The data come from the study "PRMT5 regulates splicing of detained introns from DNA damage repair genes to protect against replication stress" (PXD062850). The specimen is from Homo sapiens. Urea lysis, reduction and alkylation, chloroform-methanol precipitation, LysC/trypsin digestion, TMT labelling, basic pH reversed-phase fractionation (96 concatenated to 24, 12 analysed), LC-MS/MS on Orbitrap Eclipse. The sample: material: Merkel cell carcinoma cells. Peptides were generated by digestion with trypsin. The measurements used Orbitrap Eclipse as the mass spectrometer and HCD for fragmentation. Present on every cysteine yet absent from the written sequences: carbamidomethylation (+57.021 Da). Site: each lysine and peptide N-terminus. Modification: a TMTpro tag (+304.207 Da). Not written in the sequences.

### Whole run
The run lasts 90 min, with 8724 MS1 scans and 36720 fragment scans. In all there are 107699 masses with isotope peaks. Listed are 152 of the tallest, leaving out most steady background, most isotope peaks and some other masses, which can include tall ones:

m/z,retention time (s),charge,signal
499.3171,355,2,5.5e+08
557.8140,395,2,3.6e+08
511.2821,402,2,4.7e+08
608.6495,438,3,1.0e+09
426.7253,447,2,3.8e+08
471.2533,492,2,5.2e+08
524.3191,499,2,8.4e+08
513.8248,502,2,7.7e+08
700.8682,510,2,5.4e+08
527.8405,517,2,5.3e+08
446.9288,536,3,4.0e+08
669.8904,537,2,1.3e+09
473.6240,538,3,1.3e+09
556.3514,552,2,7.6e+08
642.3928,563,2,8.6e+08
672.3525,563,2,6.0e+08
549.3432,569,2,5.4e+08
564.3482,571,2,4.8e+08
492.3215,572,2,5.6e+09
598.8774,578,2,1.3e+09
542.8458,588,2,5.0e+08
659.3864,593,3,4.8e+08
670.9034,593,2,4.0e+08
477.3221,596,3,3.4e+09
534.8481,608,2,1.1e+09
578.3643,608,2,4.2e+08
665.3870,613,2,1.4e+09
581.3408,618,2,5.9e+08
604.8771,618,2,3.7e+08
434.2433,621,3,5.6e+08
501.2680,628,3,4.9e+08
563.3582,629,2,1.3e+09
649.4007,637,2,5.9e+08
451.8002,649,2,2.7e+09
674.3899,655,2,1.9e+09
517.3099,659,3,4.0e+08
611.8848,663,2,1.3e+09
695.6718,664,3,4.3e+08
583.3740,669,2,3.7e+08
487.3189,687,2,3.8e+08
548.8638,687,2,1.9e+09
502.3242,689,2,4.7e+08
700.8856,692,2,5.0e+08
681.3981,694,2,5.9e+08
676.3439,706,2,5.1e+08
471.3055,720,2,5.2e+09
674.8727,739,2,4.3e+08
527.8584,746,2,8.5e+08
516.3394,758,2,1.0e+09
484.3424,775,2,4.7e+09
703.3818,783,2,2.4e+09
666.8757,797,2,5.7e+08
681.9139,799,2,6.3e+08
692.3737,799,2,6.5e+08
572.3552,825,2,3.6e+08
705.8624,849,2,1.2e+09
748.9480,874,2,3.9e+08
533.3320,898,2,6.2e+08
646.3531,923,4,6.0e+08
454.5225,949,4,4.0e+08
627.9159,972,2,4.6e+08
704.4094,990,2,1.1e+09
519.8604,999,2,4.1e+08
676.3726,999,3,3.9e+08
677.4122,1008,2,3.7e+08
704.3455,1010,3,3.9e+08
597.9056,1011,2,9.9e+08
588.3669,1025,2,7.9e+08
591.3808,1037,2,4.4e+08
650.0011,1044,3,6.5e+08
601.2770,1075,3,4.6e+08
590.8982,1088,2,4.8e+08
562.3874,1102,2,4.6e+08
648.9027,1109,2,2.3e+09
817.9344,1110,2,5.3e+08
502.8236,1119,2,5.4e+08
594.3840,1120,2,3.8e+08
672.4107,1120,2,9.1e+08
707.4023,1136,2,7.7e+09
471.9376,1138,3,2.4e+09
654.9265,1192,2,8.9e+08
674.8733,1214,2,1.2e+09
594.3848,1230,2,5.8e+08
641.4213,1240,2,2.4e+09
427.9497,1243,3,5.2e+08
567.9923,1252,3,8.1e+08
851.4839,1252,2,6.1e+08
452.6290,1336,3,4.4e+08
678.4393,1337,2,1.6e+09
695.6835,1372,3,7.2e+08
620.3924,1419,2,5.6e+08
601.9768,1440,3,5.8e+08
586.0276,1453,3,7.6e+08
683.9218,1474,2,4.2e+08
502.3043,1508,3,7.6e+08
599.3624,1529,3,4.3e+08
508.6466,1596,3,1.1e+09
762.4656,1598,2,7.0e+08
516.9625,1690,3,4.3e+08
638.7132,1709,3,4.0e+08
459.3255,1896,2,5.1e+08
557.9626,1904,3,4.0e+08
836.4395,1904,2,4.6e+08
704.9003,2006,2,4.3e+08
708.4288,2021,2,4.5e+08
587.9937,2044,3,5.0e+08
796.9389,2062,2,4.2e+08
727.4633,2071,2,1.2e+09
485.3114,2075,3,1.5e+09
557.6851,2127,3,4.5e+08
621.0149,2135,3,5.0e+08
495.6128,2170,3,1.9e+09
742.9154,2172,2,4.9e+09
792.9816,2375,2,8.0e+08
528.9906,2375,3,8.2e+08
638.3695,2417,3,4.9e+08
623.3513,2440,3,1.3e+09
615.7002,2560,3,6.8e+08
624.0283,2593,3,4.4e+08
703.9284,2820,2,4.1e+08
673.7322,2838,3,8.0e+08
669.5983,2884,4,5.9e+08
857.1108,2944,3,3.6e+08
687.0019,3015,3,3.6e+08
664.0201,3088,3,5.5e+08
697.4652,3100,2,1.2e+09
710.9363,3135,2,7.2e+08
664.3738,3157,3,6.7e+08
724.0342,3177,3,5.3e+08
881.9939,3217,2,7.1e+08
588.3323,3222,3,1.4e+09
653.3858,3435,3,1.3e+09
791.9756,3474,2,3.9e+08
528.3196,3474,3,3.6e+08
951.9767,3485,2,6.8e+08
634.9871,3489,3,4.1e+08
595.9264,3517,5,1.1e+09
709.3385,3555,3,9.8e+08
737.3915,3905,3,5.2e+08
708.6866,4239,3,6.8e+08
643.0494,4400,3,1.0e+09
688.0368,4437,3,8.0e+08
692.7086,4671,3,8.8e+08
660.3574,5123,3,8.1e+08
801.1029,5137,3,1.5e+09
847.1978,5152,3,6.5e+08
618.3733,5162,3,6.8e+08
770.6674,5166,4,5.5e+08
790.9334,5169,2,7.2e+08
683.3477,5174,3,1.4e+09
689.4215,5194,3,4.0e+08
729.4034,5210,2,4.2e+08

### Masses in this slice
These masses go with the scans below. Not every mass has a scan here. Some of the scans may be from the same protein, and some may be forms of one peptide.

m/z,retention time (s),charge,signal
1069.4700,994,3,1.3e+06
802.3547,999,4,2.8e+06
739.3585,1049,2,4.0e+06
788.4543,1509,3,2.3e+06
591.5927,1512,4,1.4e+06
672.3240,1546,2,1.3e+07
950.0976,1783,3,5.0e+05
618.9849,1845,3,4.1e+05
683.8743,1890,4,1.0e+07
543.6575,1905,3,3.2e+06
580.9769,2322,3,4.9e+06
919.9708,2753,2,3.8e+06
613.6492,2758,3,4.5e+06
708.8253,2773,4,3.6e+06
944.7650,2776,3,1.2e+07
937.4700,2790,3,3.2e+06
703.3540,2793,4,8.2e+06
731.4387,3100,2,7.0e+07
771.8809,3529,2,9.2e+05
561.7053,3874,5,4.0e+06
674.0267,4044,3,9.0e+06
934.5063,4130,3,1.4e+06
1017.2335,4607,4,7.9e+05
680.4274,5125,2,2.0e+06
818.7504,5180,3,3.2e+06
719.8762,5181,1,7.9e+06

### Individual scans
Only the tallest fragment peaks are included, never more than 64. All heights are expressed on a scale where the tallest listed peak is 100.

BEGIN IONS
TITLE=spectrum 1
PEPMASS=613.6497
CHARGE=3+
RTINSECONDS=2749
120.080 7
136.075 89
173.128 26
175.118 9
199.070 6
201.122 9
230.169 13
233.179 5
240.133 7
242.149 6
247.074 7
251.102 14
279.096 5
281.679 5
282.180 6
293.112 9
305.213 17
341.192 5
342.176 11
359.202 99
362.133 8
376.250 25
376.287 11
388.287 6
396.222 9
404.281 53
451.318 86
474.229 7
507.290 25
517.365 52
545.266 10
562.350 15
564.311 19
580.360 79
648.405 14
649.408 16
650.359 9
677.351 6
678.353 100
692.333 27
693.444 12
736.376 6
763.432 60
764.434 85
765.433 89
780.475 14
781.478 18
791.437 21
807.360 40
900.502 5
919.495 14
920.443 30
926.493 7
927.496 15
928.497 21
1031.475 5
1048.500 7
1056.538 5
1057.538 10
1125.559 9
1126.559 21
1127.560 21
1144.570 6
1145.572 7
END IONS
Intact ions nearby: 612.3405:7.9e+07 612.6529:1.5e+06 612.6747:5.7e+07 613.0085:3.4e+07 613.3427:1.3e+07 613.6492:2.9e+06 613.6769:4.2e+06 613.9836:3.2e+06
Ions assigned:
175.118: y_1
359.202: y_3
474.229: y_4
545.266: y_5
692.333: y_6
807.360: y_7
920.443: y_8
1048.500: y_9
376.250: b_1
507.290: b_2
564.311: b_3
678.353: b_4
791.437: b_5
919.495: b_6
341.192: y_3-H2O
342.176: y_3-NH3
1031.475: y_9-NH3
650.359: a_4
120.080: immonium F
305.213: cleaved tag
Best candidate: AMGNLQIDFADPSR (confident)

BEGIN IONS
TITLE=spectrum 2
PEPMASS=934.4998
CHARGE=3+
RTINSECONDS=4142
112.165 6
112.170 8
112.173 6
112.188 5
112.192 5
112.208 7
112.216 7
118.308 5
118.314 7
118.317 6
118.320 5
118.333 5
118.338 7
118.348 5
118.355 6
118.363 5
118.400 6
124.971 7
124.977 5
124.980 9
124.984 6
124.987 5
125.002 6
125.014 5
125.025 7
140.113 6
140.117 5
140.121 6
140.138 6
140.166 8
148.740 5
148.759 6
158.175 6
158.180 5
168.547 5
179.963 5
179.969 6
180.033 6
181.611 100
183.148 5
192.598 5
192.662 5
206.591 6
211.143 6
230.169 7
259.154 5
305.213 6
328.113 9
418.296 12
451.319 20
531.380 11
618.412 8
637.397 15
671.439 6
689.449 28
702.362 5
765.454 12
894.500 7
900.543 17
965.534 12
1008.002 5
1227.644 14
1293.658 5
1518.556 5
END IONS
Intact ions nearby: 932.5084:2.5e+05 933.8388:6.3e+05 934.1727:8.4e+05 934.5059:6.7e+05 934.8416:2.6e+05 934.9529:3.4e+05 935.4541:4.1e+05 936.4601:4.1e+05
Ions assigned:
451.319: y_1
637.397: y_2
765.454: y_3
894.500: y_4
965.534: y_5
418.296: b_1
531.380: b_2
618.412: b_3
689.449: b_4
900.543: b_6
1227.644: b_9
671.439: b_4-H2O
328.113: internal PDD
305.213: cleaved tag
Best candidate: LLSAPNPDDPLANDVAEQWK (confident)

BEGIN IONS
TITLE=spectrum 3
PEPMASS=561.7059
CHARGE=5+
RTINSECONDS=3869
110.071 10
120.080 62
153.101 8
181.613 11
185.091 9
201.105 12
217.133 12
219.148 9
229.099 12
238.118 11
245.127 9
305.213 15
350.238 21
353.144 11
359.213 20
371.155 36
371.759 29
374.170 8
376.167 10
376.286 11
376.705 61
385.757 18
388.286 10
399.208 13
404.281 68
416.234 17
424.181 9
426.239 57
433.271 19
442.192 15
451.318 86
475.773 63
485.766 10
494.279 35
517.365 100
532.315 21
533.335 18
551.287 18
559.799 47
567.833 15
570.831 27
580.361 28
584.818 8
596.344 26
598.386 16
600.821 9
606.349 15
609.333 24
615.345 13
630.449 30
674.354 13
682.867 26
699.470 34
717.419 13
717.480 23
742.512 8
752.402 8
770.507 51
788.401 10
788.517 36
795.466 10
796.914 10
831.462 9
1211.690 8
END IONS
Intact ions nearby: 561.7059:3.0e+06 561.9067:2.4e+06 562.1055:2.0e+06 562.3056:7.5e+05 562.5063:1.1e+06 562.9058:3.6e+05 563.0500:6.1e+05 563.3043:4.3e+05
Ions assigned:
451.318: y_1
598.386: y_2
615.345: b_2
752.402: b_3
376.705: b_3++
426.239: b_4++
475.773: b_5++
532.315: b_6++
567.833: b_7++
596.344: b_8++
795.466: y_5-H2O
584.818: y_8-H2O++
374.170: internal PFE
110.071: immonium H
120.080: immonium F
305.213: cleaved tag
Best candidate: YFHVVIAGPQDSPFEGGTFK (probable)

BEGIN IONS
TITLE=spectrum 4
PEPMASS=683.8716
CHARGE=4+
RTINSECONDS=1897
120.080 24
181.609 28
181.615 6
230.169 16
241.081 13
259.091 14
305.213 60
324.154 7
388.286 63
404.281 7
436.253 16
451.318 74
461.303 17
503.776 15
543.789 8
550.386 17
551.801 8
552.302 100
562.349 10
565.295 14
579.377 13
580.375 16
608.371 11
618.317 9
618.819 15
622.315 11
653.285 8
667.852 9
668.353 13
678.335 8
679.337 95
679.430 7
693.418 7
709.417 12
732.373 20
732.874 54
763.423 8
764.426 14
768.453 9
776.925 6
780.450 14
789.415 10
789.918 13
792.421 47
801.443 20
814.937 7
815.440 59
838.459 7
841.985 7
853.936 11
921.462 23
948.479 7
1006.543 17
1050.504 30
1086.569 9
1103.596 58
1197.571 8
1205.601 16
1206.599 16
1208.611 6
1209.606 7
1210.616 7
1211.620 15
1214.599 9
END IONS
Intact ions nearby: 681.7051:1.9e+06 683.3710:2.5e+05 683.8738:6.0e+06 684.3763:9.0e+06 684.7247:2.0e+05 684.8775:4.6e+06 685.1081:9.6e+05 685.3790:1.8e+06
Ions assigned:
451.318: y_1
579.377: y_2
693.418: y_3
780.450: y_4
1006.543: y_6
503.776: y_6++
1103.596: y_7
552.302: y_7++
768.453: y_8++
841.985: y_9++
436.253: b_1
565.295: b_2
622.315: b_3
679.337: b_4
792.421: b_5
921.462: b_6
1050.504: b_7
1197.571: b_8
815.440: b_9++
562.349: y_2-NH3
763.423: y_4-NH3
1086.569: y_7-NH3
543.789: y_7-NH3++
764.426: a_5
241.081: internal EE-H2O
259.091: internal EE
324.154: internal PPE
580.375: internal FK
653.285: internal PPESNQ
709.417: internal EFK
838.459: internal EEFK
120.080: immonium F
305.213: cleaved tag
Best candidate: MEGGIEEFKPPESNQK (confident)

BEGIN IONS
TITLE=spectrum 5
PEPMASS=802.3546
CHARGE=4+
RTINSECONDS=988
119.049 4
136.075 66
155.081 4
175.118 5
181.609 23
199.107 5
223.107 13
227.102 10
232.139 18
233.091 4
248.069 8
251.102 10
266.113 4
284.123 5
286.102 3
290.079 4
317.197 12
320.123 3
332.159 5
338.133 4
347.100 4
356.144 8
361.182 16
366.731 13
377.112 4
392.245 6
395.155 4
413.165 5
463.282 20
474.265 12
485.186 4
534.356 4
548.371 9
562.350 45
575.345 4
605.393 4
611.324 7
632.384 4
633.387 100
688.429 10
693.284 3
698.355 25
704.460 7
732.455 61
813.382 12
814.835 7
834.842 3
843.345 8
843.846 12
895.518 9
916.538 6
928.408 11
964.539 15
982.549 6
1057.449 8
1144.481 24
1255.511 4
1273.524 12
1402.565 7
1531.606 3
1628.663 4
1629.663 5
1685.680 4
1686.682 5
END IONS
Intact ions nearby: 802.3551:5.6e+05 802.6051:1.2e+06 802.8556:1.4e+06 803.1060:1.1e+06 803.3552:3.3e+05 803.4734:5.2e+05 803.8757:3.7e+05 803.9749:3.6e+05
Ions assigned:
175.118: y_1
232.139: y_2
361.182: y_3
474.265: y_4
611.324: y_5
698.355: y_6
813.382: y_7
928.408: y_8
1057.449: y_9
1144.481: y_10
1273.524: y_11
1402.565: y_12
1531.606: y_13
1628.663: y_14
814.835: y_14++
1685.680: y_15
843.345: y_15++
392.245: b_1
463.282: b_2
562.350: b_3
633.387: b_4
732.455: b_5
895.518: b_6
982.549: b_7
1255.511: y_11-H2O
964.539: b_7-H2O
534.356: a_3
605.393: a_4
704.460: a_5
155.081: internal GP
199.107: internal PE-CO
223.107: internal YS-CO
227.102: internal PE
233.091: internal YS-H2O
248.069: internal SC
251.102: internal YS
266.113: internal EGP-H2O
284.123: internal EGP
290.079: internal CE
320.123: internal SYS-H2O
338.133: internal SYS
347.100: internal CEG
356.144: internal PEE
377.112: internal SCE
413.165: internal EGPE
485.186: internal PEEE
136.075: immonium Y
843.846: y_15++ isotope
1629.663: y_14 isotope
1686.682: y_15 isotope
Best candidate: SAVAVYSYSCEGPEEESEDDSHLEGR (confident)

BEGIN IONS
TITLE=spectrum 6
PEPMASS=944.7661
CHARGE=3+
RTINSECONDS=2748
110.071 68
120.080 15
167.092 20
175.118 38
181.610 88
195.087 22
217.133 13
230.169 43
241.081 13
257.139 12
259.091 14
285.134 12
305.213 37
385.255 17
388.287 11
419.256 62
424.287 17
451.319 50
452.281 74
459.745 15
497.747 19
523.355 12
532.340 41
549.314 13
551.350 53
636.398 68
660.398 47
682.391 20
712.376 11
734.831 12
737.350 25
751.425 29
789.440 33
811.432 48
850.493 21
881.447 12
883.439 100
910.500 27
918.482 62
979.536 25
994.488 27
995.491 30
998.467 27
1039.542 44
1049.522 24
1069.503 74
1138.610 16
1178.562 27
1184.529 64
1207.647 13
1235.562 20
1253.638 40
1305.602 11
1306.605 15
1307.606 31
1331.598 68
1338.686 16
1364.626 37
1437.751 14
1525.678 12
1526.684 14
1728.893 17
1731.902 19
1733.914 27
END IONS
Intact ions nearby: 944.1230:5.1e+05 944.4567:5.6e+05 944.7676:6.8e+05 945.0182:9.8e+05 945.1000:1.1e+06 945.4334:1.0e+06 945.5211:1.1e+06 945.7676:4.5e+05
Ions assigned:
175.118: y_1
549.314: y_4
712.376: y_5
883.439: y_7
998.467: y_8
1069.503: y_9
1184.529: y_10
1331.598: y_11
734.831: y_12++
1525.678: y_13
419.256: b_1
532.340: b_2
660.398: b_3
789.440: b_4
918.482: b_5
1049.522: b_6
1178.562: b_7
1307.606: b_8
1364.626: b_9
167.092: internal GH-CO
195.087: internal GH
241.081: internal EE-H2O
257.139: internal HF-CO
259.091: internal EE
285.134: internal HF
110.071: immonium H
120.080: immonium F
305.213: cleaved tag
1526.684: y_13 isotope
Best candidate: NLQEEMEEGHFDADGNYFLNR (confident)

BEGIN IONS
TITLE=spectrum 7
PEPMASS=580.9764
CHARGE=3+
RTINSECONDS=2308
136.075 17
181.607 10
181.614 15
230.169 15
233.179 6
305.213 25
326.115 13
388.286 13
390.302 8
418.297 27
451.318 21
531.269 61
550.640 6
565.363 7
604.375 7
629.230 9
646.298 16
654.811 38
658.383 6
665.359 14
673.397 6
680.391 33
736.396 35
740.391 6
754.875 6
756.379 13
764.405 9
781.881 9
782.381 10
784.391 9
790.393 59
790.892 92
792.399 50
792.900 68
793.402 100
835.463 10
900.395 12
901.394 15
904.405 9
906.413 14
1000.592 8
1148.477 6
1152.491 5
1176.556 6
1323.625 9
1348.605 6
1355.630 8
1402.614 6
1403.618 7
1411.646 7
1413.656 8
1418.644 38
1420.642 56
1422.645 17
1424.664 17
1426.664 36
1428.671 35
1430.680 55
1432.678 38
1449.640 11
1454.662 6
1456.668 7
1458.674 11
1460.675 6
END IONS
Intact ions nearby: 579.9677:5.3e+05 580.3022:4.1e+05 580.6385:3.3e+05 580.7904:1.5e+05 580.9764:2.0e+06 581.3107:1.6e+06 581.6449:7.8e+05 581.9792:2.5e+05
Ions assigned: none made
Best candidate: unidentified

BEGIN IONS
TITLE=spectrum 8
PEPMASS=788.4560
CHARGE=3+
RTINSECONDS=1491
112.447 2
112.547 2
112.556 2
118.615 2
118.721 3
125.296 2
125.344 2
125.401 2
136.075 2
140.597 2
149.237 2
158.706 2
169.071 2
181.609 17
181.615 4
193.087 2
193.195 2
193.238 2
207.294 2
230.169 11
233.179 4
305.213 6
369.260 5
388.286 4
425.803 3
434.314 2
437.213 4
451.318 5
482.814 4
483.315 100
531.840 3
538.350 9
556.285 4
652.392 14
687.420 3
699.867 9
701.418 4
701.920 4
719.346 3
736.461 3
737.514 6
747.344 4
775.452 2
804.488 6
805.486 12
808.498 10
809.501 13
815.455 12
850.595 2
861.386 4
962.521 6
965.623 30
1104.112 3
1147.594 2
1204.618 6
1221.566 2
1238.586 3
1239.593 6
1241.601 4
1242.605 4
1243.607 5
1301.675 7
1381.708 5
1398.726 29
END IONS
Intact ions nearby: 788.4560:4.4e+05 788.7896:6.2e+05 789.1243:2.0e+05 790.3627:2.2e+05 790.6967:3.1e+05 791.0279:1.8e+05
Ions assigned:
451.318: y_1
538.350: y_2
652.392: y_3
815.455: y_4
962.521: y_5
1147.594: y_7
1204.618: y_8
1301.675: y_9
1398.726: y_10
699.867: y_10++
737.514: b_1
369.260: b_1++
850.595: b_2
425.803: b_2++
965.623: b_3
483.315: b_3++
531.840: b_4++
701.418: b_8++
1381.708: y_10-NH3
437.213: internal PPGGQ
136.075: immonium Y
305.213: cleaved tag
701.920: b_8++ isotope
Best candidate: KLDPPGGQFYNSK (confident)

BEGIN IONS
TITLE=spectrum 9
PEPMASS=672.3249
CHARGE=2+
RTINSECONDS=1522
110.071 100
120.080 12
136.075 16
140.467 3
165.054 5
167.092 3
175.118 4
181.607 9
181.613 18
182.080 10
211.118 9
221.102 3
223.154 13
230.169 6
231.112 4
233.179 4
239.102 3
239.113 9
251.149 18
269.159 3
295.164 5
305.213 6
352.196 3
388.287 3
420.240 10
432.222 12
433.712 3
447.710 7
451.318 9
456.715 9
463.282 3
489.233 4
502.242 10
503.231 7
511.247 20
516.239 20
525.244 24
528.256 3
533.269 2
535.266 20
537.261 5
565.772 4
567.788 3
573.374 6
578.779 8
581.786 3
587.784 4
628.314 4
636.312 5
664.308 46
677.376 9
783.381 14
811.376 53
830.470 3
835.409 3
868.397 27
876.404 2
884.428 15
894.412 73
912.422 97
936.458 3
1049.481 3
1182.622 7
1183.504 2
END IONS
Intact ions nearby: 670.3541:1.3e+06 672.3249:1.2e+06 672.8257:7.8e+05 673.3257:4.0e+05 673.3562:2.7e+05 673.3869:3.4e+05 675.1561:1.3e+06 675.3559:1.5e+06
Ions assigned:
182.080: y_1
295.164: y_2
432.222: y_3
533.269: y_4
420.240: b_1
535.266: b_2
664.308: b_3
811.376: b_4
912.422: b_5
1049.481: b_6
525.244: b_6++
581.786: b_7++
894.412: b_5-H2O
516.239: b_6-H2O++
636.312: a_3
783.381: a_4
884.428: a_5
211.118: internal TH-CO
221.102: internal TH-H2O
223.154: internal HL-CO
239.113: internal TH
251.149: internal HL
352.196: internal THL
110.071: immonium H
120.080: immonium F
136.075: immonium Y
305.213: cleaved tag
Best candidate: DDEFTHLY (confident)

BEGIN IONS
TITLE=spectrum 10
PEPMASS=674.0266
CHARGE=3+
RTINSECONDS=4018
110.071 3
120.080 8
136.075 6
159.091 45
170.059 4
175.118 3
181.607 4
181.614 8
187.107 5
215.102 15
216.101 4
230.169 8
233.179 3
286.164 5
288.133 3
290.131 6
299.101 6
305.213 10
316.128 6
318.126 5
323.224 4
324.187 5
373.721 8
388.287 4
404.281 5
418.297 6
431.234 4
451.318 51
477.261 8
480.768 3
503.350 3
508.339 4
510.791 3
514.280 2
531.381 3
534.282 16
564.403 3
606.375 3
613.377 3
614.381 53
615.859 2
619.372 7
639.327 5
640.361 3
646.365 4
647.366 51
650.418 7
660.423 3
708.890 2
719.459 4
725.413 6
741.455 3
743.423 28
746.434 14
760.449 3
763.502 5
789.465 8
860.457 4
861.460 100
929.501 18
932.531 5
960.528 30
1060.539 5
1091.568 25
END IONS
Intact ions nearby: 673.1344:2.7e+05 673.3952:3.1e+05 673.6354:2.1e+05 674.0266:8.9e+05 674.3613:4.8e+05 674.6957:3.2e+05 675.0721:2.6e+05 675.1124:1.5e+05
Ions assigned:
451.318: y_1
614.381: y_2
743.423: y_3
929.501: y_4
1060.539: y_5
477.261: b_2
534.282: b_3
647.366: b_4
746.434: b_5
861.460: b_6
960.528: b_7
1091.568: b_8
725.413: y_3-H2O
619.372: a_4
932.531: a_7
187.107: internal VD-CO
215.102: internal VD
288.133: internal WE-CO
290.131: internal MW-CO
316.128: internal WE
318.126: internal MW
136.075: immonium Y
159.091: immonium W
305.213: cleaved tag
Best candidate: GDGLVDVMWEYK (confident)

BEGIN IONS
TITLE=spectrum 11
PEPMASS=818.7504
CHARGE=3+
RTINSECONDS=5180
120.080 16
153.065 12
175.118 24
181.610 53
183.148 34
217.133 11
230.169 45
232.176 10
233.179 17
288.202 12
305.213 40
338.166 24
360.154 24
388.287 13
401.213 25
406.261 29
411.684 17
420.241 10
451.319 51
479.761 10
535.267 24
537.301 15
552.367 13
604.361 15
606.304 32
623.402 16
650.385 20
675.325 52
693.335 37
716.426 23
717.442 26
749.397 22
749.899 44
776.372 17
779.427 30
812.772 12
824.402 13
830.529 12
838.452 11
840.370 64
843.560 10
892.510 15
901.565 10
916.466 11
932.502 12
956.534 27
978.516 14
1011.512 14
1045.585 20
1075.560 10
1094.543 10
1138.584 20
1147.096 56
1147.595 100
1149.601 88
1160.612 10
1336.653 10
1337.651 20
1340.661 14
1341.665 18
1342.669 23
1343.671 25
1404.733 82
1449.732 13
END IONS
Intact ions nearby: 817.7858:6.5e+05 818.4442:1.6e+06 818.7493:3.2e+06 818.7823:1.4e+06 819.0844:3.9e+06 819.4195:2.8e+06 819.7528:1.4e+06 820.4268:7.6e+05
Ions assigned:
175.118: y_1
288.202: y_2
716.426: y_6
932.502: y_8
1045.585: y_9
1160.612: y_10
1404.733: y_12
420.241: b_1
535.267: b_2
606.304: b_3
693.335: b_4
840.370: b_5
916.466: y_16-NH3++
675.325: b_4-H2O
776.372: b_5-CH4SO
360.154: internal PFD
120.080: immonium F
305.213: cleaved tag
Best candidate: DDASM[Oxidation]PLPFDLTDIVSELR (confident)

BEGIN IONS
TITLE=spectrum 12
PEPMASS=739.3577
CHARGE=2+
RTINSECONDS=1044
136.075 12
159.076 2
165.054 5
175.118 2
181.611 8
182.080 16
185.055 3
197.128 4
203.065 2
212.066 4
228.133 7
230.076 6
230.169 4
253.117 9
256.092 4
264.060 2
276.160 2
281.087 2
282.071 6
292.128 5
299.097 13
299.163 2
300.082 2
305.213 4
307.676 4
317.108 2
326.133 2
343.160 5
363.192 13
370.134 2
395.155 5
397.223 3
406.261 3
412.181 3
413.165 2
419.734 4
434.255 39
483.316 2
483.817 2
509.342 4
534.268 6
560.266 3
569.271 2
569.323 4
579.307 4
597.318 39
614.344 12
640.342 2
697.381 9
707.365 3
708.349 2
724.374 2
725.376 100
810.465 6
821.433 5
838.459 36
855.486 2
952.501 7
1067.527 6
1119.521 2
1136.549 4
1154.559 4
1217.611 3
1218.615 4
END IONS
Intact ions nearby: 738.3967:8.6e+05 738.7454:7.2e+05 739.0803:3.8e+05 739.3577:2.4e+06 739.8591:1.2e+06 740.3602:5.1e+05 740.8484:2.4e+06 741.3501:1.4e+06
Ions assigned:
182.080: y_1
253.117: y_2
434.255: b_1
597.318: b_2
725.376: b_3
838.459: b_4
952.501: b_5
1067.527: b_6
1154.559: b_7
579.307: b_2-H2O
707.365: b_3-H2O
708.349: b_3-NH3
821.433: b_4-NH3
1136.549: b_7-H2O
406.261: a_1
569.323: a_2
697.381: a_3
810.465: a_4
159.076: internal SA
185.055: internal DS-H2O
203.065: internal DS
228.133: internal LN
230.076: internal ND
292.128: internal YQ
299.097: internal NDS-H2O
317.108: internal NDS
343.160: internal LND
136.075: immonium Y
305.213: cleaved tag
Best candidate: EYQLNDSAAY (confident)

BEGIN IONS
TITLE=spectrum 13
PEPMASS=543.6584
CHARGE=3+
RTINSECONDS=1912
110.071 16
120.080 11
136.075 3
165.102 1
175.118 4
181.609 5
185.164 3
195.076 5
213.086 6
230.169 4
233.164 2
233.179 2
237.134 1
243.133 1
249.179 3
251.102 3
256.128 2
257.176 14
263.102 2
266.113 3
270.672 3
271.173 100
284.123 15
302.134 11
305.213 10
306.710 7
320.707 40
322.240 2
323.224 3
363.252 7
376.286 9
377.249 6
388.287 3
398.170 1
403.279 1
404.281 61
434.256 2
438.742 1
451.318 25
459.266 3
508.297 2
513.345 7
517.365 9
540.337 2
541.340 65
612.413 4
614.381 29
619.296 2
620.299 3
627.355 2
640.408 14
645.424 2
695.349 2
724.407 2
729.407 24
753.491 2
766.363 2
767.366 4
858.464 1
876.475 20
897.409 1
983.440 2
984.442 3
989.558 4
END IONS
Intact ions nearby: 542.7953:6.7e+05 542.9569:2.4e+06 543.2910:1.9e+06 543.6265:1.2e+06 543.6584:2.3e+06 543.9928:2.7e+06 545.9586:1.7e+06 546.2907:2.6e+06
Ions assigned:
451.318: y_1
614.381: y_2
729.407: y_3
876.475: y_4
438.742: y_4++
989.558: y_5
404.281: b_1
541.340: b_2
271.173: b_2++
640.408: b_3
320.707: b_3++
753.491: b_4
377.249: b_4++
508.297: b_6++
858.464: y_4-H2O
376.286: a_1
513.345: a_2
612.413: a_3
237.134: internal HV
263.102: internal FN[Deamidated]
110.071: immonium H
120.080: immonium F
136.075: immonium Y
305.213: cleaved tag
Best candidate: VHVIFN[Deamidated]YK (confident)

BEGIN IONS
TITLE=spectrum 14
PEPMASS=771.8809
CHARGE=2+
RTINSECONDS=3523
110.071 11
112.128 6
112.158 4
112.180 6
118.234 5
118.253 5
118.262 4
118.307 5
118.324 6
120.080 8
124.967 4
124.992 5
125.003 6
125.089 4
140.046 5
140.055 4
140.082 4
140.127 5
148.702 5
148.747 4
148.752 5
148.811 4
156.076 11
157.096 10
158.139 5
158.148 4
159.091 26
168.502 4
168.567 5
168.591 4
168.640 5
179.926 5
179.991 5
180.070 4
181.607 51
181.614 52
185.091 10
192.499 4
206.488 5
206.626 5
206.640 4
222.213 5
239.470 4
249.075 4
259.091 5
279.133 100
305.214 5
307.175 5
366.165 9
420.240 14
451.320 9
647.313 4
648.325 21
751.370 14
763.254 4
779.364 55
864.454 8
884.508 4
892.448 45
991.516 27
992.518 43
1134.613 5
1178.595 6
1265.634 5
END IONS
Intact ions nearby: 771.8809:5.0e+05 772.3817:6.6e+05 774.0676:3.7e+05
Ions assigned:
279.133: y_2
366.165: y_3
420.240: b_1
648.325: b_4
779.364: b_5
892.448: b_6
991.516: b_7
751.370: a_5
864.454: a_6
157.096: internal SP-CO
185.091: internal SP
159.091: immonium W
305.214: cleaved tag
Best candidate: DNGGMLVWSPY (confident)

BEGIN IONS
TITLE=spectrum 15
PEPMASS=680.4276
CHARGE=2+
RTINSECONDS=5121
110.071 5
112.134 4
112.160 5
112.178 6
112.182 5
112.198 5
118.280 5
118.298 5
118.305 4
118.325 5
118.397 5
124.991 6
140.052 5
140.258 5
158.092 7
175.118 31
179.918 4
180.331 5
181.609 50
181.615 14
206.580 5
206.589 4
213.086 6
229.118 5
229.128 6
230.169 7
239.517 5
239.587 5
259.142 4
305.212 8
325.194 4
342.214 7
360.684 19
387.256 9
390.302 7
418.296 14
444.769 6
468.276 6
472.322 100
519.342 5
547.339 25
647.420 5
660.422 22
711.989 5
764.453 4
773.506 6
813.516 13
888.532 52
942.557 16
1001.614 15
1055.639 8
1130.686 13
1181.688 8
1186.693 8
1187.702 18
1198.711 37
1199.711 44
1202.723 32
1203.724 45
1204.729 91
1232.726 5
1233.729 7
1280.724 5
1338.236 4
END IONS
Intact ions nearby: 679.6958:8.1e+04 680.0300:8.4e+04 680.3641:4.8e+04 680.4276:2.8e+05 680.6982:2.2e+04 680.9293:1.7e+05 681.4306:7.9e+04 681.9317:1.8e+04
Ions assigned:
175.118: y_1
472.322: y_4
813.516: y_7
942.557: y_8
418.296: b_1
547.339: b_2
660.422: b_3
773.506: b_4
888.532: b_5
1001.614: b_6
158.092: y_1-NH3
229.128: y_2-NH3
342.214: y_3-NH3
390.302: a_1
519.342: a_2
305.212: cleaved tag
Best candidate: LELIDLLAR (confident)

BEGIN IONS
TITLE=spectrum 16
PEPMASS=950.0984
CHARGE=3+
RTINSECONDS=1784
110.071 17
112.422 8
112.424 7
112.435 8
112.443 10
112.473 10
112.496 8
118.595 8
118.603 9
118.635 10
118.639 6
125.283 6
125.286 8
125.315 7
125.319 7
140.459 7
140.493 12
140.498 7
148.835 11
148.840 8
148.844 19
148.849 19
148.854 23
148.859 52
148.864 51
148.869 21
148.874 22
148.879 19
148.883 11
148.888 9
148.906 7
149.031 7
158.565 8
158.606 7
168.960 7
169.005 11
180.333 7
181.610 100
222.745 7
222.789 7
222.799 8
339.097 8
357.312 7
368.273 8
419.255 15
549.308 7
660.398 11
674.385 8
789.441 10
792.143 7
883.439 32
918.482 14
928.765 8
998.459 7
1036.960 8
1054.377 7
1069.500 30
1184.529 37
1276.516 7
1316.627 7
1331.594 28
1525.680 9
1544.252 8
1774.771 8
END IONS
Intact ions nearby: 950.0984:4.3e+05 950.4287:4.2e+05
Relative to scan 6, this peptide measures about 16.00 Da heavier. Shared peaks include that scan's b_5, y_4, y_7, y_8, y_9, y_10, y_11 and y_13.
Ions assigned:
549.308: y_4
883.439: y_7
998.459: y_8
1069.500: y_9
1184.529: y_10
1331.594: y_11
1525.680: y_13
419.255: b_1
660.398: b_3
789.441: b_4
918.482: b_5
1316.627: b_9-CH4SO
928.765: parent-CH4SO+++
110.071: immonium H
Best candidate: NLQEEM[Oxidation]EEGHFDADGNYFLNR (confident)

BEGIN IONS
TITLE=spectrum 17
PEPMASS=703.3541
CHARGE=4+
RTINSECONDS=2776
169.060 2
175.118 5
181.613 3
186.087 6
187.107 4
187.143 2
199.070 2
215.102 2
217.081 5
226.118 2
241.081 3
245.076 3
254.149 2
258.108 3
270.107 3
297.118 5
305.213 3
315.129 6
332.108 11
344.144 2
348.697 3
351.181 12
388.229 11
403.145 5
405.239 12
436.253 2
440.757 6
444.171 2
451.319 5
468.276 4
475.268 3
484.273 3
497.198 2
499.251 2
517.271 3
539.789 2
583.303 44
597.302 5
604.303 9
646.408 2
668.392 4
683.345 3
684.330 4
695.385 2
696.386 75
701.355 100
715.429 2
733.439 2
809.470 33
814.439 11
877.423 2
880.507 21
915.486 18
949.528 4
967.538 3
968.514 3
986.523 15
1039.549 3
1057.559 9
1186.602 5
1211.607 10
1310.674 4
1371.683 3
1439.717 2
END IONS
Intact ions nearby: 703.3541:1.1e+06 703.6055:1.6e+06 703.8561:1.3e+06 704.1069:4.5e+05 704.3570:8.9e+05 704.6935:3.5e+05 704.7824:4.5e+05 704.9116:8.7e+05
Ions assigned:
175.118: y_1
388.229: y_4
517.271: y_5
604.303: y_6
701.355: y_7
351.181: y_7++
814.439: y_8
915.486: y_9
986.523: y_10
1057.559: y_11
1186.602: y_12
1371.683: y_14
468.276: b_1
583.303: b_2
696.386: b_3
809.470: b_4
880.507: b_5
967.538: b_6
1211.607: b_8
1310.674: b_9
1439.717: b_10
683.345: y_7-H2O
684.330: y_7-NH3
968.514: y_10-H2O
1039.549: y_11-H2O
949.528: b_6-H2O
668.392: a_3
186.087: internal GQ
187.107: internal DV-CO
199.070: internal SE-H2O
215.102: internal DV
217.081: internal SE
245.076: internal ED
258.108: internal QE
297.118: internal EGQ-H2O
315.129: internal EGQ
332.108: internal SED
344.144: internal EDV
403.145: internal ASED
444.171: internal EGQE
305.213: cleaved tag
Best candidate: YDILASEDVEGQEAATLPSEGGVR (confident)

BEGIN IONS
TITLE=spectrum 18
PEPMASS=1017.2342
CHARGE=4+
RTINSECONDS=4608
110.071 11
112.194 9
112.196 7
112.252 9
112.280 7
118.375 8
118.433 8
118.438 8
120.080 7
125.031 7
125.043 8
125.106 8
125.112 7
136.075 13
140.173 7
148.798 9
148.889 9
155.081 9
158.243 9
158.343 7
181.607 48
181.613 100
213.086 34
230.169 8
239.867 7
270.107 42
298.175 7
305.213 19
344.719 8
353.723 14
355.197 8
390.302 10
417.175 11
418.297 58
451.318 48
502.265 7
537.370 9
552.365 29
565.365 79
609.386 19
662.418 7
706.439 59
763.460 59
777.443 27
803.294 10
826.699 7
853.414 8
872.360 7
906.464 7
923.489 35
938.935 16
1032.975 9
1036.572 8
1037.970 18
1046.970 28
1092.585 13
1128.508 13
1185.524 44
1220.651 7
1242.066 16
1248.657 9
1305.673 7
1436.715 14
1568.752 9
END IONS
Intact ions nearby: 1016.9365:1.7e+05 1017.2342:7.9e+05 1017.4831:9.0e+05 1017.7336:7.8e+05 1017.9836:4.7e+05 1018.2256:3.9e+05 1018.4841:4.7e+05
Ions assigned:
451.318: y_1
552.365: y_2
609.386: y_3
706.439: y_4
353.723: y_4++
763.460: y_5
923.489: y_6
1036.572: y_7
1248.657: y_9
1305.673: y_10
418.297: b_1
565.365: b_2
662.418: b_3
777.443: b_4
1092.585: b_7
1220.651: b_8
1436.715: b_10
938.935: b_14++
1046.970: b_16++
1128.508: b_17++
1185.524: b_18++
1242.066: b_19++
344.719: y_4-H2O++
906.464: y_6-NH3
1037.970: b_16-H2O++
390.302: a_1
537.370: a_2
155.081: internal GP
213.086: internal PN[Deamidated]
270.107: internal GPD
417.175: internal FGPD
110.071: immonium H
120.080: immonium F
136.075: immonium Y
305.213: cleaved tag
Best candidate: LFPN[Deamidated]SLDQTDMHGDSEYNIMFGPDICGPGTK (confident)

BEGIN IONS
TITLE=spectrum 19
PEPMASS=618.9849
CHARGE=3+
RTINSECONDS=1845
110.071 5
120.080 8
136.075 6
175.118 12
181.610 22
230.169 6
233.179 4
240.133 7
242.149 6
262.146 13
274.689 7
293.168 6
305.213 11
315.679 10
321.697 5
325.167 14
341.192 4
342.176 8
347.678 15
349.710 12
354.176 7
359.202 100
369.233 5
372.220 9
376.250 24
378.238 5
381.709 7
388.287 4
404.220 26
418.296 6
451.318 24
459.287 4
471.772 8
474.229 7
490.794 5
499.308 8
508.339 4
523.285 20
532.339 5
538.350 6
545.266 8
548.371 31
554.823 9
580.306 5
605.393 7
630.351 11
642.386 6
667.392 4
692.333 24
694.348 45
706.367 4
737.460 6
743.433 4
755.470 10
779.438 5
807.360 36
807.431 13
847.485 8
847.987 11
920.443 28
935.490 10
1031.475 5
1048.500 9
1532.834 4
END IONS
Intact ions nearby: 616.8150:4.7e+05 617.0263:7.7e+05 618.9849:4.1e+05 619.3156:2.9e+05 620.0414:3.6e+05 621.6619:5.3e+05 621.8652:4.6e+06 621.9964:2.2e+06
Against scan 1, this peptide measures about 16.01 Da heavier. The peaks in common include scan 1's y_1, y_3, y_4, y_5, y_6, y_7, y_8 and y_9. Moved by the same mass: that scan's b_2 to 523.285, b_3 to 580.306, b_4 to 694.348, b_5 to 807.431, b_6 to 935.490.
Ions assigned:
175.118: y_1
359.202: y_3
474.229: y_4
545.266: y_5
692.333: y_6
807.360: y_7
920.443: y_8
1048.500: y_9
376.250: b_1
523.285: b_2
580.306: b_3
694.348: b_4
807.431: b_5
935.490: b_6
341.192: y_3-H2O
342.176: y_3-NH3
1031.475: y_9-NH3
459.287: b_2-CH4SO
630.351: b_4-CH4SO
743.433: b_5-CH4SO
779.438: a_5
242.149: internal LQ
120.080: immonium F
305.213: cleaved tag
Best candidate: AM[Oxidation]GNLQIDFADPSR (probable)

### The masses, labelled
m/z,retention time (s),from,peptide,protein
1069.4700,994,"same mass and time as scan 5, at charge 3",SAVAVYSYSCEGPEEESEDDSHLEGR,FTO
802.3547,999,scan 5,SAVAVYSYSCEGPEEESEDDSHLEGR,FTO
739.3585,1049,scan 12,EYQLNDSAAY,GNAI2 (or a close relative)
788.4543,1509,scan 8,KLDPPGGQFYNSK,CD2BP2
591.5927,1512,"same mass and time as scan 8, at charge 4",KLDPPGGQFYNSK,CD2BP2
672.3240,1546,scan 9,DDEFTHLY,CALR
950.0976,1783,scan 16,NLQEEM[Oxidation]EEGHFDADGNYFLNR,CD2BP2
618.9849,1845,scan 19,AM[Oxidation]GNLQIDFADPSR,GNAI2
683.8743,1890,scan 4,MEGGIEEFKPPESNQK,RCOR3
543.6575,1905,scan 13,VHVIFN[Deamidated]YK,CALR
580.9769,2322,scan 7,not assigned,-
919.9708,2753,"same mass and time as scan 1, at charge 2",AMGNLQIDFADPSR,GNAI2
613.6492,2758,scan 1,AMGNLQIDFADPSR,GNAI2
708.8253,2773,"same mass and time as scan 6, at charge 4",NLQEEMEEGHFDADGNYFLNR,CD2BP2
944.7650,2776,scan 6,NLQEEMEEGHFDADGNYFLNR,CD2BP2
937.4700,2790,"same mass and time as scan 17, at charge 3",YDILASEDVEGQEAATLPSEGGVR,CD2BP2
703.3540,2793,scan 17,YDILASEDVEGQEAATLPSEGGVR,CD2BP2
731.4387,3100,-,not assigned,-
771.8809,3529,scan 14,DNGGMLVWSPY,RCOR3
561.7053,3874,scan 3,YFHVVIAGPQDSPFEGGTFK,UBE2N
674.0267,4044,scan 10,GDGLVDVMWEYK,CD2BP2
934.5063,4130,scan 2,LLSAPNPDDPLANDVAEQWK,UBE2N
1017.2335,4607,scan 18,LFPN[Deamidated]SLDQTDMHGDSEYNIMFGPDICGPGTK,CALR
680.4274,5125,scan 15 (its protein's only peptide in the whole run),LELIDLLAR,FRY (rests on one peptide)
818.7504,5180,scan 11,DDASM[Oxidation]PLPFDLTDIVSELR,FTO
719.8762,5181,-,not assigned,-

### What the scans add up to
- Scans 1, 12 and 19: 2 peptides of Guanine nucleotide-binding protein G(i) subunit alpha-2 (GNAI2, P04899). These scans cover residues 87-100 and 146-155 of its 355 residues. 1 of the peptides could also come from a close relative.
- Scans 2 and 3: 2 peptides of Ubiquitin-conjugating enzyme E2 N (UBE2N, P61088). These scans cover residues 34-53 and 111-130 of its 152 residues.
- Scans 4 and 14: 2 peptides of REST corepressor 3 (RCOR3, Q9P2K3). These scans cover residues 25-35 and 270-285 of its 495 residues.
- Scans 5 and 11: 2 peptides of Alpha-ketoglutarate-dependent dioxygenase FTO (FTO, Q9C0B1). These scans cover residues 240-265 and 479-497 of its 505 residues.
- Scans 6, 8, 10, 16 and 17: 4 peptides of CD2 antigen cytoplasmic tail-binding protein 2 (CD2BP2, O95400). These scans cover residues 63-86, 91-111, 275-286 and 321-333 of its 341 residues.
- Scans 9, 13 and 18: 3 peptides of Calreticulin (CALR, P27797). These scans cover residues 112-142, 144-151 and 165-172 of its 417 residues.